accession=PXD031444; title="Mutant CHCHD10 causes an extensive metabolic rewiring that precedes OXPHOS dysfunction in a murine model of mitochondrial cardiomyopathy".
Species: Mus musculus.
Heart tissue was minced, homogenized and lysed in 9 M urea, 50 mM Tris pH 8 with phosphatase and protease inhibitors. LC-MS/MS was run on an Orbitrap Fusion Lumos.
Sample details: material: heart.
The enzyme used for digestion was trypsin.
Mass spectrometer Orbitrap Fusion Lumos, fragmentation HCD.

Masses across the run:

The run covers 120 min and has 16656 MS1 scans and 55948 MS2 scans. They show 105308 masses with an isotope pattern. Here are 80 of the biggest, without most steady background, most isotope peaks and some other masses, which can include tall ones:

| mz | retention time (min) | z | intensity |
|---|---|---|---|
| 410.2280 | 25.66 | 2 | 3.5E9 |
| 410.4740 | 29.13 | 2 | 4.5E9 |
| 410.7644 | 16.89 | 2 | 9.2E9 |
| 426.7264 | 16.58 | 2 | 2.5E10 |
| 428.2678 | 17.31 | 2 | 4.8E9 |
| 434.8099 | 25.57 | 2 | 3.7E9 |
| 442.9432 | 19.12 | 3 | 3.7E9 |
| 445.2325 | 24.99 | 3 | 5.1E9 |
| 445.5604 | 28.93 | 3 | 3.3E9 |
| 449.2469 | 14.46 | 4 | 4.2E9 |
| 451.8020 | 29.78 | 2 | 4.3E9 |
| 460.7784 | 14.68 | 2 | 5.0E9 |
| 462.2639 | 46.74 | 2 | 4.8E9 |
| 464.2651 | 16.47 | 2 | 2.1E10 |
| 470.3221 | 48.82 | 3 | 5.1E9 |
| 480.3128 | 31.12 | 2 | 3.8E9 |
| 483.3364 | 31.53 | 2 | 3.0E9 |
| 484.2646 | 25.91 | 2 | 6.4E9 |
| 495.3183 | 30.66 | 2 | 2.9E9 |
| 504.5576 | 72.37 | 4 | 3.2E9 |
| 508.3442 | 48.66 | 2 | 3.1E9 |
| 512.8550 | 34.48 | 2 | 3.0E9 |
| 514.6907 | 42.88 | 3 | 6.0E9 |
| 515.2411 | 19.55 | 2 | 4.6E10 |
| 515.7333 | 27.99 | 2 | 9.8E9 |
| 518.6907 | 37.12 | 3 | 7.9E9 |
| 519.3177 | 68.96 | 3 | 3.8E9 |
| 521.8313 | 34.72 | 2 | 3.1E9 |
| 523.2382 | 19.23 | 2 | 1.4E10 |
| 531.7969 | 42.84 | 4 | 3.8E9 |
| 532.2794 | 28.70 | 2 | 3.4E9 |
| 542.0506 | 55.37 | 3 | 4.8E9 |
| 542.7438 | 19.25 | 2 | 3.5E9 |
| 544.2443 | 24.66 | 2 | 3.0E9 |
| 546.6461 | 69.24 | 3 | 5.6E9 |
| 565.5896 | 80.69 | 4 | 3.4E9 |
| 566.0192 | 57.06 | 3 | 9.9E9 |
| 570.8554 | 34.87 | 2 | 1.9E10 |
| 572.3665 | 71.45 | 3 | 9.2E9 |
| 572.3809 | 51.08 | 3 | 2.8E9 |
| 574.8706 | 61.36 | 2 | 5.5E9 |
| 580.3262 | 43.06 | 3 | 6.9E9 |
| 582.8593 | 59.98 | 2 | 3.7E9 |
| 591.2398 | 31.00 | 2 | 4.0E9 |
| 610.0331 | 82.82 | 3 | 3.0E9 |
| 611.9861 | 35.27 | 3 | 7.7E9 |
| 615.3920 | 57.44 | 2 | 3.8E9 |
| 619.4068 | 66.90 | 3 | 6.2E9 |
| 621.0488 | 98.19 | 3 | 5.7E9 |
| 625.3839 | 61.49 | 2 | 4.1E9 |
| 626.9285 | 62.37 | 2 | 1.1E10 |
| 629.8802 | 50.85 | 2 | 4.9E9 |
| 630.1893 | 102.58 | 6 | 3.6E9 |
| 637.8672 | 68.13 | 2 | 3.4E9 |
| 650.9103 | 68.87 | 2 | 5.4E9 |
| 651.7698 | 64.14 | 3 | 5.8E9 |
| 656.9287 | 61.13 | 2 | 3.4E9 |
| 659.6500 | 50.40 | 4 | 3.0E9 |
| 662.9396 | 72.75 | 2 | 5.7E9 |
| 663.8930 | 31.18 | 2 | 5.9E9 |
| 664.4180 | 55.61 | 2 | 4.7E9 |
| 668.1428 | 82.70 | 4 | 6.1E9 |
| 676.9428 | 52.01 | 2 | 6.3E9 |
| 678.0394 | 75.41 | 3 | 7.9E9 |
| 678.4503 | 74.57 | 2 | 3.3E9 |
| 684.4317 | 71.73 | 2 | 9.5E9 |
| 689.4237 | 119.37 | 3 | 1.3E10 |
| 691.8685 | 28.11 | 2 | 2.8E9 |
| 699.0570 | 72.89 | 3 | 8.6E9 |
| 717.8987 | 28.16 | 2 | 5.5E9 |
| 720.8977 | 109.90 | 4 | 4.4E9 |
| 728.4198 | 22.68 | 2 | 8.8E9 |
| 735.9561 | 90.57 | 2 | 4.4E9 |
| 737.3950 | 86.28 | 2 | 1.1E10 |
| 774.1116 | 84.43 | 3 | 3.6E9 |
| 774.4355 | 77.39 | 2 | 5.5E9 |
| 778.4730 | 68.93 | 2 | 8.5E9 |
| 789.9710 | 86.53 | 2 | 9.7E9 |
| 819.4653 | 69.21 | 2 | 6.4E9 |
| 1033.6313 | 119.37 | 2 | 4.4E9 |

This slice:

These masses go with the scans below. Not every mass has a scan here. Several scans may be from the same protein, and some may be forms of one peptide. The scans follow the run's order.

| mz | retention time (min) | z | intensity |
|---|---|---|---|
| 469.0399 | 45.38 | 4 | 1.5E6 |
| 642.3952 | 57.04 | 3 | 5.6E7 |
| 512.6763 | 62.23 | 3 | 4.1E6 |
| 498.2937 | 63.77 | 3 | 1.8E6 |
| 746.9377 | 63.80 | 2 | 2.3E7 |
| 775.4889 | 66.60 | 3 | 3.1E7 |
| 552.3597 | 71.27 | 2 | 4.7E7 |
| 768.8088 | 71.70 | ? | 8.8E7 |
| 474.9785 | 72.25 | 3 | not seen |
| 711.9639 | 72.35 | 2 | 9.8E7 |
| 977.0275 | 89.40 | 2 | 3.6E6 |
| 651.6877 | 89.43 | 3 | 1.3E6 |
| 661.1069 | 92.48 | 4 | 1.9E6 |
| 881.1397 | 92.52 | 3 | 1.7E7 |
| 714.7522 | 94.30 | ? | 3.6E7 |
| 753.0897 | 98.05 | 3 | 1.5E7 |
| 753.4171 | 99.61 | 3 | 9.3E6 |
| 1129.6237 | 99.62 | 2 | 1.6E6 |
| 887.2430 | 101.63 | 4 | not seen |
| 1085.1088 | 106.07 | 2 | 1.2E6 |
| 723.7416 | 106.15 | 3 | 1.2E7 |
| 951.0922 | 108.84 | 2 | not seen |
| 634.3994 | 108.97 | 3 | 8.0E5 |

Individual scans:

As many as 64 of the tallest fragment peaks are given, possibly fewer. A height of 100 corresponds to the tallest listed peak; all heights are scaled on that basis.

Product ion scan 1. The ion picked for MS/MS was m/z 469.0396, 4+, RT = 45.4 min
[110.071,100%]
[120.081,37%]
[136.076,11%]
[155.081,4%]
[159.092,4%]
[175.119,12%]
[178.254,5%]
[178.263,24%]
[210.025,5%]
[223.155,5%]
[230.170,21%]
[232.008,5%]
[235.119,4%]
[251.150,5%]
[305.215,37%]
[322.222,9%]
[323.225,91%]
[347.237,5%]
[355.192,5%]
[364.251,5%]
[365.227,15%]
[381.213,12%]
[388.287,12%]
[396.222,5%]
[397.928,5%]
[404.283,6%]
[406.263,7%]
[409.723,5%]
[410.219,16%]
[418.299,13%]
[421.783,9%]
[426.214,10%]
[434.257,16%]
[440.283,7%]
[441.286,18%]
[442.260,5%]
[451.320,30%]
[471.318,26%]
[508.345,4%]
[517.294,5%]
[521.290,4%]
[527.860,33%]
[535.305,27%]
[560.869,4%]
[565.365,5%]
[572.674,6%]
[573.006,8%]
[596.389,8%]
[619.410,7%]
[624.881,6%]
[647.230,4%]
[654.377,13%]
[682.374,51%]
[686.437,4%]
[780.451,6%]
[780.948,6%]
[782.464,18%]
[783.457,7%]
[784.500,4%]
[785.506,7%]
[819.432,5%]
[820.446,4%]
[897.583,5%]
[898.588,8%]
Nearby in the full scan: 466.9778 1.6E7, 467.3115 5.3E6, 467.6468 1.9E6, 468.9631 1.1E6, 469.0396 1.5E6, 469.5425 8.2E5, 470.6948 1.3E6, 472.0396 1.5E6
ID: unknown

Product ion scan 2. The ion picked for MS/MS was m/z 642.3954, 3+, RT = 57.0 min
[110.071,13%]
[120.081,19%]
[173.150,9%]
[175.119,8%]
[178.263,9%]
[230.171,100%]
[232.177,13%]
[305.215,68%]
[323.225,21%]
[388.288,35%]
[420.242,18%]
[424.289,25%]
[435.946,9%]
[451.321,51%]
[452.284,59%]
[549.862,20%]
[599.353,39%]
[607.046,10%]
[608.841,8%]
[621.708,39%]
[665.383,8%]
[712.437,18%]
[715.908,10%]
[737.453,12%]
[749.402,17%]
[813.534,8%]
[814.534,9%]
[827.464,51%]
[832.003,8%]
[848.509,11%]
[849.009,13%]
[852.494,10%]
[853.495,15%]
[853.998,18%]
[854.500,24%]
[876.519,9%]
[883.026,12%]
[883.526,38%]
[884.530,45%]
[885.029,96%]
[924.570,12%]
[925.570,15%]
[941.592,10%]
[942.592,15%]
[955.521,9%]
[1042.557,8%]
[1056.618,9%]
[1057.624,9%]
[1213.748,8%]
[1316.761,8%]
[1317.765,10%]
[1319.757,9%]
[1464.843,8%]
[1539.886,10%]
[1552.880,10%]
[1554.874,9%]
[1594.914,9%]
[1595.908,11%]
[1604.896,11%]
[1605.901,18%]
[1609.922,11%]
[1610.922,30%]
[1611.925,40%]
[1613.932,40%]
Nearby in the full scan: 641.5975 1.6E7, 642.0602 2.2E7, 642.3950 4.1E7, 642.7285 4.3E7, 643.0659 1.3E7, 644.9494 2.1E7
ID: [TMTpro]-FFIDQSK[TMTpro]K[TMTpro] (99%)
From: Heat shock protein 75 kDa, mitochondrial (Trap1, Q9CQN1)
Peaks accounted for: [(120.08, "imm F"), (305.22, "intact tag"), (424.29, "a1"), (451.32, "y1"), (452.28, "b1"), (549.86, "y4++"), (599.35, "b2"), (712.44, "b3"), (737.45, "y7++"), (827.46, "b4"), (955.52, "b5"), (1042.56, "b6"), (1213.75, "y5")]

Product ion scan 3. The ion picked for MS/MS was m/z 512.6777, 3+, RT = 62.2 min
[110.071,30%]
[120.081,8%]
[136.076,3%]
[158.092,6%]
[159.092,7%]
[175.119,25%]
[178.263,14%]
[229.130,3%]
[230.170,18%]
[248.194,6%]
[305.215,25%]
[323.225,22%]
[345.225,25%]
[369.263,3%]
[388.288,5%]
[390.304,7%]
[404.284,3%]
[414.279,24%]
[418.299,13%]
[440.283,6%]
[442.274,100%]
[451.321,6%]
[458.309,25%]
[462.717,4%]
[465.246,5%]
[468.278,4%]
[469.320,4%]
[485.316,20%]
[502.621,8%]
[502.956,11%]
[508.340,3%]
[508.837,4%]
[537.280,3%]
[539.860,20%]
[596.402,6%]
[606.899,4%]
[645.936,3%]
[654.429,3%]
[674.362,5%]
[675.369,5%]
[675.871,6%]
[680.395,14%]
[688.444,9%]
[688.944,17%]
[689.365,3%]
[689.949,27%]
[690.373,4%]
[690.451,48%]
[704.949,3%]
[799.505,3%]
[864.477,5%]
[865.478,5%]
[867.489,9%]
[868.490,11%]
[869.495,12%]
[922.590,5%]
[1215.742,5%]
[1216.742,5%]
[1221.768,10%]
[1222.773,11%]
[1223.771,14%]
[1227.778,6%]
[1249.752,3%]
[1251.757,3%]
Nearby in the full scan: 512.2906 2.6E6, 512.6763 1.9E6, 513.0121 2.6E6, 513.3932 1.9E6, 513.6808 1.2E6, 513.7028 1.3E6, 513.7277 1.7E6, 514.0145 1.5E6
ID: [TMTpro]-K[TMTpro]LLDIVAR (99%)
From: Heat shock protein 75 kDa, mitochondrial (Trap1, Q9CQN1)
Peaks accounted for: [(158.09, "y1-NH3"), (175.12, "y1"), (229.13, "y2-NH3"), (305.22, "intact tag"), (345.23, "y3"), (369.26, "b1++"), (458.31, "y4"), (539.86, "b4++"), (596.40, "b5++"), (645.94, "b6++"), (799.51, "y7")]

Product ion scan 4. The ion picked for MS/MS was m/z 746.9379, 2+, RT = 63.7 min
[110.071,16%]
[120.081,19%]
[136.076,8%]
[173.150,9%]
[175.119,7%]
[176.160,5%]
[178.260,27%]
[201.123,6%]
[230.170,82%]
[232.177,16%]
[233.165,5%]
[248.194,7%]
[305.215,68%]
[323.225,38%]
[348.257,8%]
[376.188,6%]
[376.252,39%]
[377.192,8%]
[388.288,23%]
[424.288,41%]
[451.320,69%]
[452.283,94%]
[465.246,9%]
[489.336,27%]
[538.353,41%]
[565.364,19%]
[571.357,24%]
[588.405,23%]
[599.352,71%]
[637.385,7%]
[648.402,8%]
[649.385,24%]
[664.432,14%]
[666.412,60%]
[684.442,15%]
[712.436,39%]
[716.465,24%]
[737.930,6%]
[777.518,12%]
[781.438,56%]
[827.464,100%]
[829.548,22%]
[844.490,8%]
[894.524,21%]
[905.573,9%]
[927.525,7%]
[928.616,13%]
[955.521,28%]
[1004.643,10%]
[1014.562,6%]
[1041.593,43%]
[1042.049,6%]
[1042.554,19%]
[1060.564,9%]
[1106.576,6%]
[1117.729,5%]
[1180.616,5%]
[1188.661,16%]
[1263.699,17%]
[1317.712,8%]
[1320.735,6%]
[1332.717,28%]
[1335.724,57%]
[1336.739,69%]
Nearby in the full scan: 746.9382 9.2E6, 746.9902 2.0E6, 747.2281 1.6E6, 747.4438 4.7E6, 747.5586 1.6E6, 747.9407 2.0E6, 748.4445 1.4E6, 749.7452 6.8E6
Against scan 2, the neutral mass is about 432.30 Da lighter. Shared peaks include scan 2's b1, b2, b3, b4, b5, b6 and y1. Shifted by that mass: that scan's y5 to 781.44 (y4 here).
ID: [TMTpro]-FFIDQSK[TMTpro] (99%)
From: Heat shock protein 75 kDa, mitochondrial (Trap1, Q9CQN1)
Peaks accounted for: [(120.08, "imm F"), (305.22, "intact tag"), (376.19, "FID internal"), (424.29, "a1"), (451.32, "y1"), (452.28, "b1"), (538.35, "y2"), (571.36, "a2"), (599.35, "b2"), (648.40, "y3-H2O"), (649.39, "y3-NH3"), (666.41, "y3"), (684.44, "a3"), (712.44, "b3"), (737.93, "parent-H2O++"), (781.44, "y4"), (827.46, "b4"), (894.52, "y5"), (927.53, "a5"), (955.52, "b5"), (1014.56, "a6"), (1041.59, "y6"), (1042.55, "b6")]

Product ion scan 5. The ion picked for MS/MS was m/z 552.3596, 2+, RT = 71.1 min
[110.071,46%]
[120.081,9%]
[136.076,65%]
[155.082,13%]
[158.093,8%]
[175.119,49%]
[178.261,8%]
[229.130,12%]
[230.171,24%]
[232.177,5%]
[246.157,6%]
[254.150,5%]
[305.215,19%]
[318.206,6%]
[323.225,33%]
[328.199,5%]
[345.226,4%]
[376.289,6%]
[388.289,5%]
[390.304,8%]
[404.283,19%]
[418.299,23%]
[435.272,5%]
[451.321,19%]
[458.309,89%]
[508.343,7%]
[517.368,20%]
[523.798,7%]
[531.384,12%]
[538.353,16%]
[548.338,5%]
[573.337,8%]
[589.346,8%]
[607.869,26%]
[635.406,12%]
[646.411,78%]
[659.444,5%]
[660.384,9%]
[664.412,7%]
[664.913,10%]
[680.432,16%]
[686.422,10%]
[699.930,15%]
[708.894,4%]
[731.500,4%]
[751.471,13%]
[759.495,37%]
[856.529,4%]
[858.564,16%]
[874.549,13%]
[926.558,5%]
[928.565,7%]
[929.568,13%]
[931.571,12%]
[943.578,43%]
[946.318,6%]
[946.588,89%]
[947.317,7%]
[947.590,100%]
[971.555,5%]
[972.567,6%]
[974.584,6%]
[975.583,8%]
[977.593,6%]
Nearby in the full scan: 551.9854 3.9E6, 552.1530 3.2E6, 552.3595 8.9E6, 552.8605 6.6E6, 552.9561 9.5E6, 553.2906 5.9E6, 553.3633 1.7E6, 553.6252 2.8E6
Against scan 3, the neutral mass is about 432.31 Da lighter. Shared peaks include scan 3's y1, y3 and y4.
ID: [TMTpro]-LLDIVAR (99%)
From: Heat shock protein 75 kDa, mitochondrial (Trap1, Q9CQN1)
Peaks accounted for: [(158.09, "y1-NH3"), (175.12, "y1"), (229.13, "y2-NH3"), (246.16, "y2"), (305.22, "intact tag"), (328.20, "y3-NH3"), (345.23, "y3"), (390.30, "a1"), (418.30, "b1"), (458.31, "y4"), (531.38, "b2"), (573.34, "y5"), (646.41, "b3"), (686.42, "y6"), (731.50, "a4"), (759.50, "b4"), (858.56, "b5")]

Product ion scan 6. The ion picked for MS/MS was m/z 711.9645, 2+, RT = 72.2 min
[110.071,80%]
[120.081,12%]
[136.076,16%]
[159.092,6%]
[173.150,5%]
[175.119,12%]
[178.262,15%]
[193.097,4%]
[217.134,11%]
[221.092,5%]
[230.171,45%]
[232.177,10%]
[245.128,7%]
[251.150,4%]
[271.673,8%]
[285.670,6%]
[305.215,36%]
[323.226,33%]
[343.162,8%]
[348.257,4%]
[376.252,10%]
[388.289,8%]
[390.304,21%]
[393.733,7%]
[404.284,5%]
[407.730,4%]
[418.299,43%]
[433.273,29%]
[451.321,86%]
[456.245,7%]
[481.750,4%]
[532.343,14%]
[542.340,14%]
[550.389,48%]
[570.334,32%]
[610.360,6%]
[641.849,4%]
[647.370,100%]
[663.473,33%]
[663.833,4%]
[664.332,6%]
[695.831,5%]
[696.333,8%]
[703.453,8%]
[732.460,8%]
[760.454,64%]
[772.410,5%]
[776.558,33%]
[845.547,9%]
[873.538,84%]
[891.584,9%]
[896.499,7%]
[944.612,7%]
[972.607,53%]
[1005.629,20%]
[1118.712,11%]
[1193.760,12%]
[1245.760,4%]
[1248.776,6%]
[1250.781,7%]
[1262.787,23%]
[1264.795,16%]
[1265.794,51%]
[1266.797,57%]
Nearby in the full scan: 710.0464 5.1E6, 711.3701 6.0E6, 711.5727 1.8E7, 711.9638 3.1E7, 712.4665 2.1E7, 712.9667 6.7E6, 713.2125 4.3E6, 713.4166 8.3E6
ID: [TMTpro]-LNDLLVK[TMTpro] (98%)
From: Heat shock protein 75 kDa, mitochondrial (Trap1, Q9CQN1) (or a close relative)
Peaks accounted for: [(305.22, "intact tag"), (343.16, "NDL internal"), (390.30, "a1"), (418.30, "b1"), (451.32, "y1"), (456.25, "NDLL internal"), (532.34, "b2"), (550.39, "y2"), (647.37, "b3"), (663.47, "y3"), (703.45, "parent-NH3++"), (732.46, "a4"), (760.45, "b4"), (776.56, "y4"), (845.55, "a5"), (873.54, "b5"), (891.58, "y5"), (944.61, "a6"), (972.61, "b6"), (1005.63, "y6")]

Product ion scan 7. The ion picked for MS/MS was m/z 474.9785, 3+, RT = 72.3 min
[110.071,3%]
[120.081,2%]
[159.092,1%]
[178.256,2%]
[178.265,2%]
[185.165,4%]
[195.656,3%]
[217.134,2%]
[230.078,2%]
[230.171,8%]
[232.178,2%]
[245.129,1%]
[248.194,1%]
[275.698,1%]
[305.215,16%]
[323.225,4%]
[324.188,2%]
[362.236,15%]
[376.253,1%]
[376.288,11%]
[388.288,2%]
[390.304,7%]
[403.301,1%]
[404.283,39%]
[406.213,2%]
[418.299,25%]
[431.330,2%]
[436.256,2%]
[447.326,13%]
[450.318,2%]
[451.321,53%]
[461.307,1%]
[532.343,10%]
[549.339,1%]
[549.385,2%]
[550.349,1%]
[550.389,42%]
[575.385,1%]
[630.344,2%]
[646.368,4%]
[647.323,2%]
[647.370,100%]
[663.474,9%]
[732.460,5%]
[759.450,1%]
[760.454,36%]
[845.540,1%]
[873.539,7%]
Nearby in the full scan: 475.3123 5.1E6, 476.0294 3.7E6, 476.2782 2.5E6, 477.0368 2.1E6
The same neutral mass as scan 6, at another charge and at about the same time. Shared peaks include scan 6's b1, b2, b3, b4, b5, y1, y2 and y3.
ID: [TMTpro]-LNDLLVK[TMTpro] (98%)
From: Heat shock protein 75 kDa, mitochondrial (Trap1, Q9CQN1) (or a close relative)
Peaks accounted for: [(230.08, "ND internal"), (275.70, "y2++"), (305.22, "intact tag"), (390.30, "a1"), (418.30, "b1"), (451.32, "y1"), (532.34, "b2"), (550.39, "y2"), (630.34, "b3-NH3"), (647.37, "b3"), (663.47, "y3"), (732.46, "a4"), (760.45, "b4"), (845.54, "a5"), (873.54, "b5")]

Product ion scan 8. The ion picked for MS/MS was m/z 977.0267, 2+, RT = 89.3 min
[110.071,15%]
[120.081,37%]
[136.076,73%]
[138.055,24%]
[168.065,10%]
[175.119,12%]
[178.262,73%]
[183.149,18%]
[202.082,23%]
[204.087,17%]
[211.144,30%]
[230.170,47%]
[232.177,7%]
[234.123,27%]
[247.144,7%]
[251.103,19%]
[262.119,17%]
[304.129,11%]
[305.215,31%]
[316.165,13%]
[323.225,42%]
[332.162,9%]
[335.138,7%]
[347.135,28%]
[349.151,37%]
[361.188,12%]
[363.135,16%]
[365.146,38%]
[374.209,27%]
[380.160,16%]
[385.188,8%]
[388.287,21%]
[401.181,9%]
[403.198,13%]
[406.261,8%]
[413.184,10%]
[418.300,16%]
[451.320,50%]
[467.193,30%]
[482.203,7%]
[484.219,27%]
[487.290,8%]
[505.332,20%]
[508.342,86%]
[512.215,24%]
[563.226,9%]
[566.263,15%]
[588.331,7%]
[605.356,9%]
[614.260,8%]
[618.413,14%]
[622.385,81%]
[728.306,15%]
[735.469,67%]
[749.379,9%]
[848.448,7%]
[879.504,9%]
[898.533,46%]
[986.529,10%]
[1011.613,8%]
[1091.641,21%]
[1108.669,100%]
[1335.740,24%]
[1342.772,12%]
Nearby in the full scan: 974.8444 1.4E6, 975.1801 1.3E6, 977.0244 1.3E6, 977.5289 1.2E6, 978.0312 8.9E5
ID: YSNFVSFPLYLNGK[TMTpro] (99%)
From: Heat shock protein 75 kDa, mitochondrial (Trap1, Q9CQN1)
Peaks accounted for: [(120.08, "imm F"), (136.08, "imm Y"), (183.15, "PL-CO internal"), (202.08, "SN internal"), (211.14, "PL internal"), (234.12, "NF-CO internal"), (247.14, "FV internal"), (251.10, "b2"), (262.12, "NF internal"), (305.22, "intact tag"), (332.16, "SFP internal"), (347.14, "b3-H2O"), (349.15, "SNF internal"), (361.19, "NFV internal"), (365.15, "b3"), (374.21, "PLY internal"), (451.32, "y1"), (484.22, "a4"), (487.29, "PLYL internal"), (508.34, "y2"), (512.22, "b4"), (605.36, "y3-NH3"), (622.39, "y3"), (735.47, "y4"), (898.53, "y5"), (1011.61, "y6"), (1091.64, "y7-NH3"), (1108.67, "y7"), (1342.77, "y9")]

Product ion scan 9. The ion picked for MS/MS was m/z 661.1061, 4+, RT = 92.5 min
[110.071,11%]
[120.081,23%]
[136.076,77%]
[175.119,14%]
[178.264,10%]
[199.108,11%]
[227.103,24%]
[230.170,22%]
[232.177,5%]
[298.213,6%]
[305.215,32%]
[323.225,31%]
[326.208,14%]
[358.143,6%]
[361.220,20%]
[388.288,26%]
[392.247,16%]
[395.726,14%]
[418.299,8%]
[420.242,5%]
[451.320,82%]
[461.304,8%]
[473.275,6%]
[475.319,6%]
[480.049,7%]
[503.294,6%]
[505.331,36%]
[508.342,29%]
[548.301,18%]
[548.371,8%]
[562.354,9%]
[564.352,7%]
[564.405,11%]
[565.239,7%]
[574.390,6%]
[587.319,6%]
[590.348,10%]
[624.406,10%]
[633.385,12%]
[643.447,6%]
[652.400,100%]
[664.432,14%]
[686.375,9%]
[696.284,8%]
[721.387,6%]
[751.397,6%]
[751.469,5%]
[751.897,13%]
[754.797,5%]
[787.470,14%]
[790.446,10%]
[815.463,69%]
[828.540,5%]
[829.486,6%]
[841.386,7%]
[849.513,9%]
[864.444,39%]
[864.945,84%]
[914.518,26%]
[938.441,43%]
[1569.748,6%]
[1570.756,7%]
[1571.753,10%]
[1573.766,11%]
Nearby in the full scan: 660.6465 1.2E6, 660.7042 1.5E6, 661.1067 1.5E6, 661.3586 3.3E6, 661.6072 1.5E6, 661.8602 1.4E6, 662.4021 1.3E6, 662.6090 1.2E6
ID: [TMTpro]-SIFYVPEMK[TMTpro]PSMFDVSR (99%)
From: Heat shock protein 75 kDa, mitochondrial (Trap1, Q9CQN1)
Peaks accounted for: [(120.08, "imm F"), (136.08, "imm Y"), (175.12, "y1"), (199.11, "PE-CO internal"), (227.10, "PE internal"), (305.22, "intact tag"), (358.14, "PEM internal"), (361.22, "y3"), (392.25, "b1"), (505.33, "b2"), (564.35, "MK[TMTpro] internal"), (624.41, "a3"), (652.40, "b3"), (751.40, "y10++"), (787.47, "a4"), (790.45, "PEMK[TMTpro] internal"), (815.46, "b4"), (841.39, "y7"), (864.44, "y12++"), (938.44, "y8")]

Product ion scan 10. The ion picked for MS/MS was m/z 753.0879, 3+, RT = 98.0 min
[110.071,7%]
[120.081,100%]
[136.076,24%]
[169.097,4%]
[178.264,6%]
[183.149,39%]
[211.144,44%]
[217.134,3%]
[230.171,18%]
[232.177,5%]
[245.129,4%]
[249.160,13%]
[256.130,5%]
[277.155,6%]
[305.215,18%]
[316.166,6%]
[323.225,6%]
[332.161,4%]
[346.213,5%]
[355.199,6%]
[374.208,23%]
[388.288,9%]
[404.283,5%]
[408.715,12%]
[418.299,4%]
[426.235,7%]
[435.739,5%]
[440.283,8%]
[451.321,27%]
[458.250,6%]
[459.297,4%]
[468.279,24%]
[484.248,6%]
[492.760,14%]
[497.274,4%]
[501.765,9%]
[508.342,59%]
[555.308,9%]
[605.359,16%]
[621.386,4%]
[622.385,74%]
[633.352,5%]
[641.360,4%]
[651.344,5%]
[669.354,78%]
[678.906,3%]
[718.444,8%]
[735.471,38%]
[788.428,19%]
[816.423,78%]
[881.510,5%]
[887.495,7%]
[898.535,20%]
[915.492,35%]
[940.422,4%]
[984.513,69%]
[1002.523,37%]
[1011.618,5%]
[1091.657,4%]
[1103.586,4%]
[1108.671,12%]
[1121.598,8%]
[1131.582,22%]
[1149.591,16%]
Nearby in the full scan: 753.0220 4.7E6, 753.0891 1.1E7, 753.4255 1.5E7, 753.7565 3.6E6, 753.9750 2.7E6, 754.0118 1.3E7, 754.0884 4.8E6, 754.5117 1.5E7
Compared with scan 8, this peptide measures about 304.20 Da heavier. The peaks in common include scan 8's y1, y2, y3, y4, y5, y6 and y7. Shifted by that mass: that scan's b2 to 555.31, b3 to 669.35, b4 to 816.42.
ID: [TMTpro]-YSNFVSFPLYLNGK[TMTpro] (99%)
From: Heat shock protein 75 kDa, mitochondrial (Trap1, Q9CQN1)
Peaks accounted for: [(120.08, "imm F"), (136.08, "imm Y"), (183.15, "PL-CO internal"), (211.14, "PL internal"), (217.13, "FP-CO internal"), (245.13, "FP internal"), (249.16, "LY-CO internal"), (277.16, "LY internal"), (305.22, "intact tag"), (332.16, "SFP internal"), (374.21, "PLY internal"), (440.28, "a1"), (451.32, "y1"), (468.28, "b1"), (508.34, "y2"), (555.31, "b2"), (605.36, "y3-NH3"), (622.39, "y3"), (641.36, "a3"), (651.34, "b3-H2O"), (669.35, "b3"), (718.44, "y4-NH3"), (735.47, "y4"), (788.43, "a4"), (816.42, "b4"), (881.51, "y5-NH3"), (887.50, "a5"), (898.54, "y5"), (915.49, "b5"), (984.51, "b6-H2O"), (1002.52, "b6"), (1011.62, "y6"), (1108.67, "y7"), (1121.60, "a7"), (1131.58, "b7-H2O"), (1149.59, "b7")]

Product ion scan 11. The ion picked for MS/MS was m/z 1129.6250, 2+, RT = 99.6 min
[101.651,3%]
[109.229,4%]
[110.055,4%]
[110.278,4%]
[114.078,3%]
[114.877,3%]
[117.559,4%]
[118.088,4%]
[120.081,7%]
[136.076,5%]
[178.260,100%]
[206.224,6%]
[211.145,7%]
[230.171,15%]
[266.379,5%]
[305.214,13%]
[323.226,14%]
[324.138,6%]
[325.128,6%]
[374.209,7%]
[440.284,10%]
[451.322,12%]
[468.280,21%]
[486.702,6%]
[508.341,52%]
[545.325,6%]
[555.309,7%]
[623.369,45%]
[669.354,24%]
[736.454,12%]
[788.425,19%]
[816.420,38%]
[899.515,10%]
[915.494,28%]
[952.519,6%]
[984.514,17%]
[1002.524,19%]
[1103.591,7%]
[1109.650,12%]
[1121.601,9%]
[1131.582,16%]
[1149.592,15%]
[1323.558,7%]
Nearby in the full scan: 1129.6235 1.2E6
Relative to scan 10, the neutral mass is about 0.99 Da heavier. Shared peaks include scan 10's b2, b3, b4, b5, b6, b7, y1 and y2. Shifted by that mass: scan 10's y3 to 623.37, y4 to 736.45, y5 to 899.52, y7 to 1109.65.
ID: [TMTpro]-YSNFVSFPLYLN[Deamidated]GK[TMTpro] (99%)
From: Heat shock protein 75 kDa, mitochondrial (Trap1, Q9CQN1)
Peaks accounted for: [(120.08, "imm F"), (136.08, "imm Y"), (211.15, "PL internal"), (305.21, "intact tag"), (374.21, "PLY internal"), (440.28, "a1"), (451.32, "y1"), (468.28, "b1"), (508.34, "y2"), (555.31, "b2"), (623.37, "y3"), (669.35, "b3"), (736.45, "y4"), (788.43, "a4"), (816.42, "b4"), (899.52, "y5"), (915.49, "b5"), (984.51, "b6-H2O"), (1002.52, "b6"), (1109.65, "y7"), (1121.60, "a7"), (1131.58, "b7-H2O"), (1149.59, "b7")]

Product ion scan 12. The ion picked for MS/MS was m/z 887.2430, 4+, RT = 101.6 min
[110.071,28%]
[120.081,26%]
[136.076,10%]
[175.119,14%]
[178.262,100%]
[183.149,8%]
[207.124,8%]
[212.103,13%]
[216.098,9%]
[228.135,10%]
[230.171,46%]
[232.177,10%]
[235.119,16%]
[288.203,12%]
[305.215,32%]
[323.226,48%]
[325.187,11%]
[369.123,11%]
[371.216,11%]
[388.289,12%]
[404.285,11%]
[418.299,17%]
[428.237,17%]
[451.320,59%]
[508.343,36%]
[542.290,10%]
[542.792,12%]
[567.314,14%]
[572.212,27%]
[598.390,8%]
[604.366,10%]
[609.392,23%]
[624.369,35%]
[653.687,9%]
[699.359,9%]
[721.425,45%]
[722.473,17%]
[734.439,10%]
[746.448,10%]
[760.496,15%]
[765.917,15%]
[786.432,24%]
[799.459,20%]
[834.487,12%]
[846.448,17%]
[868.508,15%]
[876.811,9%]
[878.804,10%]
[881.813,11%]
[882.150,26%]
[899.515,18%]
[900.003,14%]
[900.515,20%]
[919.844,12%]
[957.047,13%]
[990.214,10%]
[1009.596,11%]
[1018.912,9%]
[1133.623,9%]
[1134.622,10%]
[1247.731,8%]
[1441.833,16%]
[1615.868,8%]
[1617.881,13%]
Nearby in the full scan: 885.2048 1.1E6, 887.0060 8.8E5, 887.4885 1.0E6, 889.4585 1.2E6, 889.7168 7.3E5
ID: unknown

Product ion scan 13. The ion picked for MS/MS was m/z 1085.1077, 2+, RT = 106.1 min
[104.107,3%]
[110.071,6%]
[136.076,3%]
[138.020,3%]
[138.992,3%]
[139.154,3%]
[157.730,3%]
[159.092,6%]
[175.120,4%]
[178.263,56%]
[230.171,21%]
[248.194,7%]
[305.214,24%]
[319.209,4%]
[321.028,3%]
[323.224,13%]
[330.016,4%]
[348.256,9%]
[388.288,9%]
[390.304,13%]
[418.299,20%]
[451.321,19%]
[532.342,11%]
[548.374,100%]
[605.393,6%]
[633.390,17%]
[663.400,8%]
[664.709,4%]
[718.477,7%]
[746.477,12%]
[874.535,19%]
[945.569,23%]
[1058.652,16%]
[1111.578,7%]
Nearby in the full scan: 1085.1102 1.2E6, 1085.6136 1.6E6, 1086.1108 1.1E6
ID: [TMTpro]-INTLQAIWMMDPK[TMTpro] (99%)
From: Heat shock protein 75 kDa, mitochondrial (Trap1, Q9CQN1)
Peaks accounted for: [(159.09, "imm W"), (305.21, "intact tag"), (390.30, "a1"), (418.30, "b1"), (451.32, "y1"), (532.34, "b2"), (548.37, "y2"), (605.39, "a3"), (633.39, "b3"), (663.40, "y3"), (718.48, "a4"), (746.48, "b4"), (874.54, "b5"), (945.57, "b6"), (1058.65, "b7")]

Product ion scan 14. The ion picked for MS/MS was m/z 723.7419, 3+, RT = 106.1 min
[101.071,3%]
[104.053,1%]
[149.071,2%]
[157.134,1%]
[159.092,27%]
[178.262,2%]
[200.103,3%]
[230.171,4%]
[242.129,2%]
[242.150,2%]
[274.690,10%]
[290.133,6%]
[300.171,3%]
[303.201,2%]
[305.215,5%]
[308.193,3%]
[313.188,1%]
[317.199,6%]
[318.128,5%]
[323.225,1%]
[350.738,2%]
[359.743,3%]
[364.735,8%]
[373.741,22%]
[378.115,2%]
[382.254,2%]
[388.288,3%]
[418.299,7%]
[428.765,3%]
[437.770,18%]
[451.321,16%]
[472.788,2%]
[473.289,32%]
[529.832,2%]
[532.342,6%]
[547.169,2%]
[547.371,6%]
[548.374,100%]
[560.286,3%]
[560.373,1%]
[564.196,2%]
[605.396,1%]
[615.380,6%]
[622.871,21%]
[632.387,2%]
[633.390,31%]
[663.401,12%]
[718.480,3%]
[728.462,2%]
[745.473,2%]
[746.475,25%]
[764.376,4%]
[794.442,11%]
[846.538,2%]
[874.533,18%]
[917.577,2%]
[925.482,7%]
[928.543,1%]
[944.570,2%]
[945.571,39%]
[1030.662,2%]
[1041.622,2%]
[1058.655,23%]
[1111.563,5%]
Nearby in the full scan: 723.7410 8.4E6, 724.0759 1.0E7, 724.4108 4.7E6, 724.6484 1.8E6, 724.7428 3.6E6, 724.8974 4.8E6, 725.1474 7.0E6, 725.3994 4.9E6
The same neutral mass as scan 13, at another charge and at about the same time. The peaks in common include that scan's b3, b4, b5, b6, b7, y1, y2 and y3.
ID: [TMTpro]-INTLQAIWMMDPK[TMTpro] (99%)
From: Heat shock protein 75 kDa, mitochondrial (Trap1, Q9CQN1)
Peaks accounted for: [(101.07, "imm Q"), (104.05, "imm M"), (159.09, "imm W"), (200.10, "QA internal"), (242.15, "LQ internal"), (274.69, "y2++"), (290.13, "WM-CO internal"), (300.17, "IW internal"), (305.22, "intact tag"), (313.19, "LQA internal"), (318.13, "WM internal"), (378.12, "MMD internal"), (418.30, "b1"), (451.32, "y1"), (532.34, "b2"), (548.37, "y2"), (564.20, "WMMD internal"), (605.40, "a3"), (615.38, "b3-H2O"), (633.39, "b3"), (663.40, "y3"), (718.48, "a4"), (728.46, "b4-H2O"), (746.48, "b4"), (794.44, "y4"), (846.54, "a5"), (874.53, "b5"), (917.58, "a6"), (925.48, "y5"), (928.54, "b6-NH3"), (945.57, "b6"), (1030.66, "a7"), (1041.62, "b7-NH3"), (1058.66, "b7"), (1111.56, "y6")]

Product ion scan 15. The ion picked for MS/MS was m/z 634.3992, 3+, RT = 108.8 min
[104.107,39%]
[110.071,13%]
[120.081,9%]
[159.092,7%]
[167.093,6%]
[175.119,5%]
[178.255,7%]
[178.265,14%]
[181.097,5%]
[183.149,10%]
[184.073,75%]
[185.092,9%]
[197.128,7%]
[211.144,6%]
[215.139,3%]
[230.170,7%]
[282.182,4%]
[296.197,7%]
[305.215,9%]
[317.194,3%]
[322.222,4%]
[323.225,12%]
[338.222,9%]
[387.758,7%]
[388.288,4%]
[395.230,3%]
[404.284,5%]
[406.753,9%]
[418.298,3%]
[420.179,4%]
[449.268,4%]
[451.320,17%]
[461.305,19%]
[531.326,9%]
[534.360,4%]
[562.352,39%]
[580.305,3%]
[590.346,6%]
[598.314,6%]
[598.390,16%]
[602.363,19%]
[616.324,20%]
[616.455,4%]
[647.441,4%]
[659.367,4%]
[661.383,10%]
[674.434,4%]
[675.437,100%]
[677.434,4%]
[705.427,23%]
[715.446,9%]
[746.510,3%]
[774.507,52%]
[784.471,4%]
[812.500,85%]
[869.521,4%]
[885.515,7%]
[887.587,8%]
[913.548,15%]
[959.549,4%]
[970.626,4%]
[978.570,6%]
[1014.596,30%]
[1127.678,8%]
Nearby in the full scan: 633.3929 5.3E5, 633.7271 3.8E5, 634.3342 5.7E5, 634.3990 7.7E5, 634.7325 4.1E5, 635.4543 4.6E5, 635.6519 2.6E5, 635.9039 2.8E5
ID: [TMTpro]-SGLLVLTTPLATLAAR (99%)
From: Bifunctional coenzyme A synthase (Coasy, Q9DBL7)
Peaks accounted for: [(175.12, "y1"), (183.15, "PL-CO internal"), (197.13, "LT-H2O internal"), (211.14, "PL internal"), (215.14, "LT internal"), (282.18, "PLA internal"), (305.22, "intact tag"), (317.19, "y3"), (406.75, "y8++"), (449.27, "b2"), (531.33, "y5"), (534.36, "a3"), (562.35, "b3"), (602.36, "y6"), (647.44, "a4"), (675.44, "b4"), (715.45, "y7"), (746.51, "a5"), (774.51, "b5"), (812.50, "y8"), (887.59, "b6"), (913.55, "y9"), (970.63, "b7-H2O"), (1014.60, "y10"), (1127.68, "y11")]

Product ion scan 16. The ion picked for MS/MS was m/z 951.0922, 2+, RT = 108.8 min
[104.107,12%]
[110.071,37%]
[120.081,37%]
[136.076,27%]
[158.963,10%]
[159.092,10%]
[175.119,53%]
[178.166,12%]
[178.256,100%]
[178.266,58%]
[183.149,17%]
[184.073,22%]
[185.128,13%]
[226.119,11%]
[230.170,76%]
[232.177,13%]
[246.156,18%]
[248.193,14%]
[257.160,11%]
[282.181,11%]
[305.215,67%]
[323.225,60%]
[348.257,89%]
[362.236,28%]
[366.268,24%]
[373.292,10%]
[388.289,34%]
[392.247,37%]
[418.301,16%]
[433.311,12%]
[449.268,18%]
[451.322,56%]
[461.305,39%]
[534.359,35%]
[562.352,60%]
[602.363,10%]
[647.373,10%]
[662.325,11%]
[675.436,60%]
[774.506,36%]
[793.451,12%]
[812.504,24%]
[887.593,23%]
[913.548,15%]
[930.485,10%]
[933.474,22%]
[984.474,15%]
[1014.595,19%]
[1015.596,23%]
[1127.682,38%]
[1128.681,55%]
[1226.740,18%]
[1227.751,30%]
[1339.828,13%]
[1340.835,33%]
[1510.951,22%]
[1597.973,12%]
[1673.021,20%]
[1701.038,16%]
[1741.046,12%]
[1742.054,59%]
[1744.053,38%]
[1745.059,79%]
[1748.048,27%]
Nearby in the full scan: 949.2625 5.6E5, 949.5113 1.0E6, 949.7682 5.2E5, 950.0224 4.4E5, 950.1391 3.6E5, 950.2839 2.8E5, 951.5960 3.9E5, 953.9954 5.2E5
Same neutral mass as scan 15, at another charge and at about the same time. The peaks in common include scan 15's b5, b6, y1, y6, y8, y9, y10 and y11.
ID: [TMTpro]-SGLLVLTTPLATLAAR (99%)
From: Bifunctional coenzyme A synthase (Coasy, Q9DBL7)
Peaks accounted for: [(175.12, "y1"), (246.16, "y2"), (282.18, "PLA internal"), (305.22, "intact tag"), (392.25, "b1"), (449.27, "b2"), (534.36, "a3"), (562.35, "b3"), (602.36, "y6"), (675.44, "b4"), (774.51, "b5"), (812.50, "y8"), (887.59, "b6"), (913.55, "y9"), (1014.60, "y10"), (1015.60, "y10 isotope"), (1127.68, "y11"), (1226.74, "y12"), (1339.83, "y13")]

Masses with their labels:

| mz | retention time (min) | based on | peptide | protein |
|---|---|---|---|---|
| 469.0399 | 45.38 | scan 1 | not assigned | - |
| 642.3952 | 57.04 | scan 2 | [TMTpro]-FFIDQSK[TMTpro]K[TMTpro] | Trap1 |
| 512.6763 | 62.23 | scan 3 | [TMTpro]-K[TMTpro]LLDIVAR | Trap1 |
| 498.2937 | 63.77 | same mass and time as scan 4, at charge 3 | [TMTpro]-FFIDQSK[TMTpro] | Trap1 |
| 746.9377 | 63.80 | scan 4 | [TMTpro]-FFIDQSK[TMTpro] | Trap1 |
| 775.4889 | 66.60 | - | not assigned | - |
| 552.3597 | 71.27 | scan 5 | [TMTpro]-LLDIVAR | Trap1 |
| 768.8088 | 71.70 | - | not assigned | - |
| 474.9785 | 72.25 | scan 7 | [TMTpro]-LNDLLVK[TMTpro] | Trap1 (or a close relative) |
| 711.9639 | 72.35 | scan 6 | [TMTpro]-LNDLLVK[TMTpro] | Trap1 (or a close relative) |
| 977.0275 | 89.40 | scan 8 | YSNFVSFPLYLNGK[TMTpro] | Trap1 |
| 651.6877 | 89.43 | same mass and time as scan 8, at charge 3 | YSNFVSFPLYLNGK[TMTpro] | Trap1 |
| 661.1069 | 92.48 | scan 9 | [TMTpro]-SIFYVPEMK[TMTpro]PSMFDVSR | Trap1 |
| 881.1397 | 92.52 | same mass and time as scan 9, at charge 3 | [TMTpro]-SIFYVPEMK[TMTpro]PSMFDVSR | Trap1 |
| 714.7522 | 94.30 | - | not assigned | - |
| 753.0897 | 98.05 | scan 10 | [TMTpro]-YSNFVSFPLYLNGK[TMTpro] | Trap1 |
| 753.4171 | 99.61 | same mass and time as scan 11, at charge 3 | [TMTpro]-YSNFVSFPLYLN[Deamidated]GK[TMTpro] | Trap1 |
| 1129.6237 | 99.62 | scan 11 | [TMTpro]-YSNFVSFPLYLN[Deamidated]GK[TMTpro] | Trap1 |
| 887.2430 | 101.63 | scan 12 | not assigned | - |
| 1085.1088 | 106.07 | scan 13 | [TMTpro]-INTLQAIWMMDPK[TMTpro] | Trap1 |
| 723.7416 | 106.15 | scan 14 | [TMTpro]-INTLQAIWMMDPK[TMTpro] | Trap1 |
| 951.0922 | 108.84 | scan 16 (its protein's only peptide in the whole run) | [TMTpro]-SGLLVLTTPLATLAAR | Coasy (rests on one peptide) |
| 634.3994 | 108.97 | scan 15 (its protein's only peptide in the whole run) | [TMTpro]-SGLLVLTTPLATLAAR | Coasy (rests on one peptide) |

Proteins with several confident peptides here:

- Scans 2, 3, 4, 5, 6, 7, 8, 9, 10, 11, 13 and 14: 8 peptides of Heat shock protein 75 kDa, mitochondrial (Trap1, Q9CQN1). These scans cover residues 98-105, 279-292, 294-306, 343-359, 427-434 and 695-701 of its 706 residues. 1 of the peptides could also come from a close relative.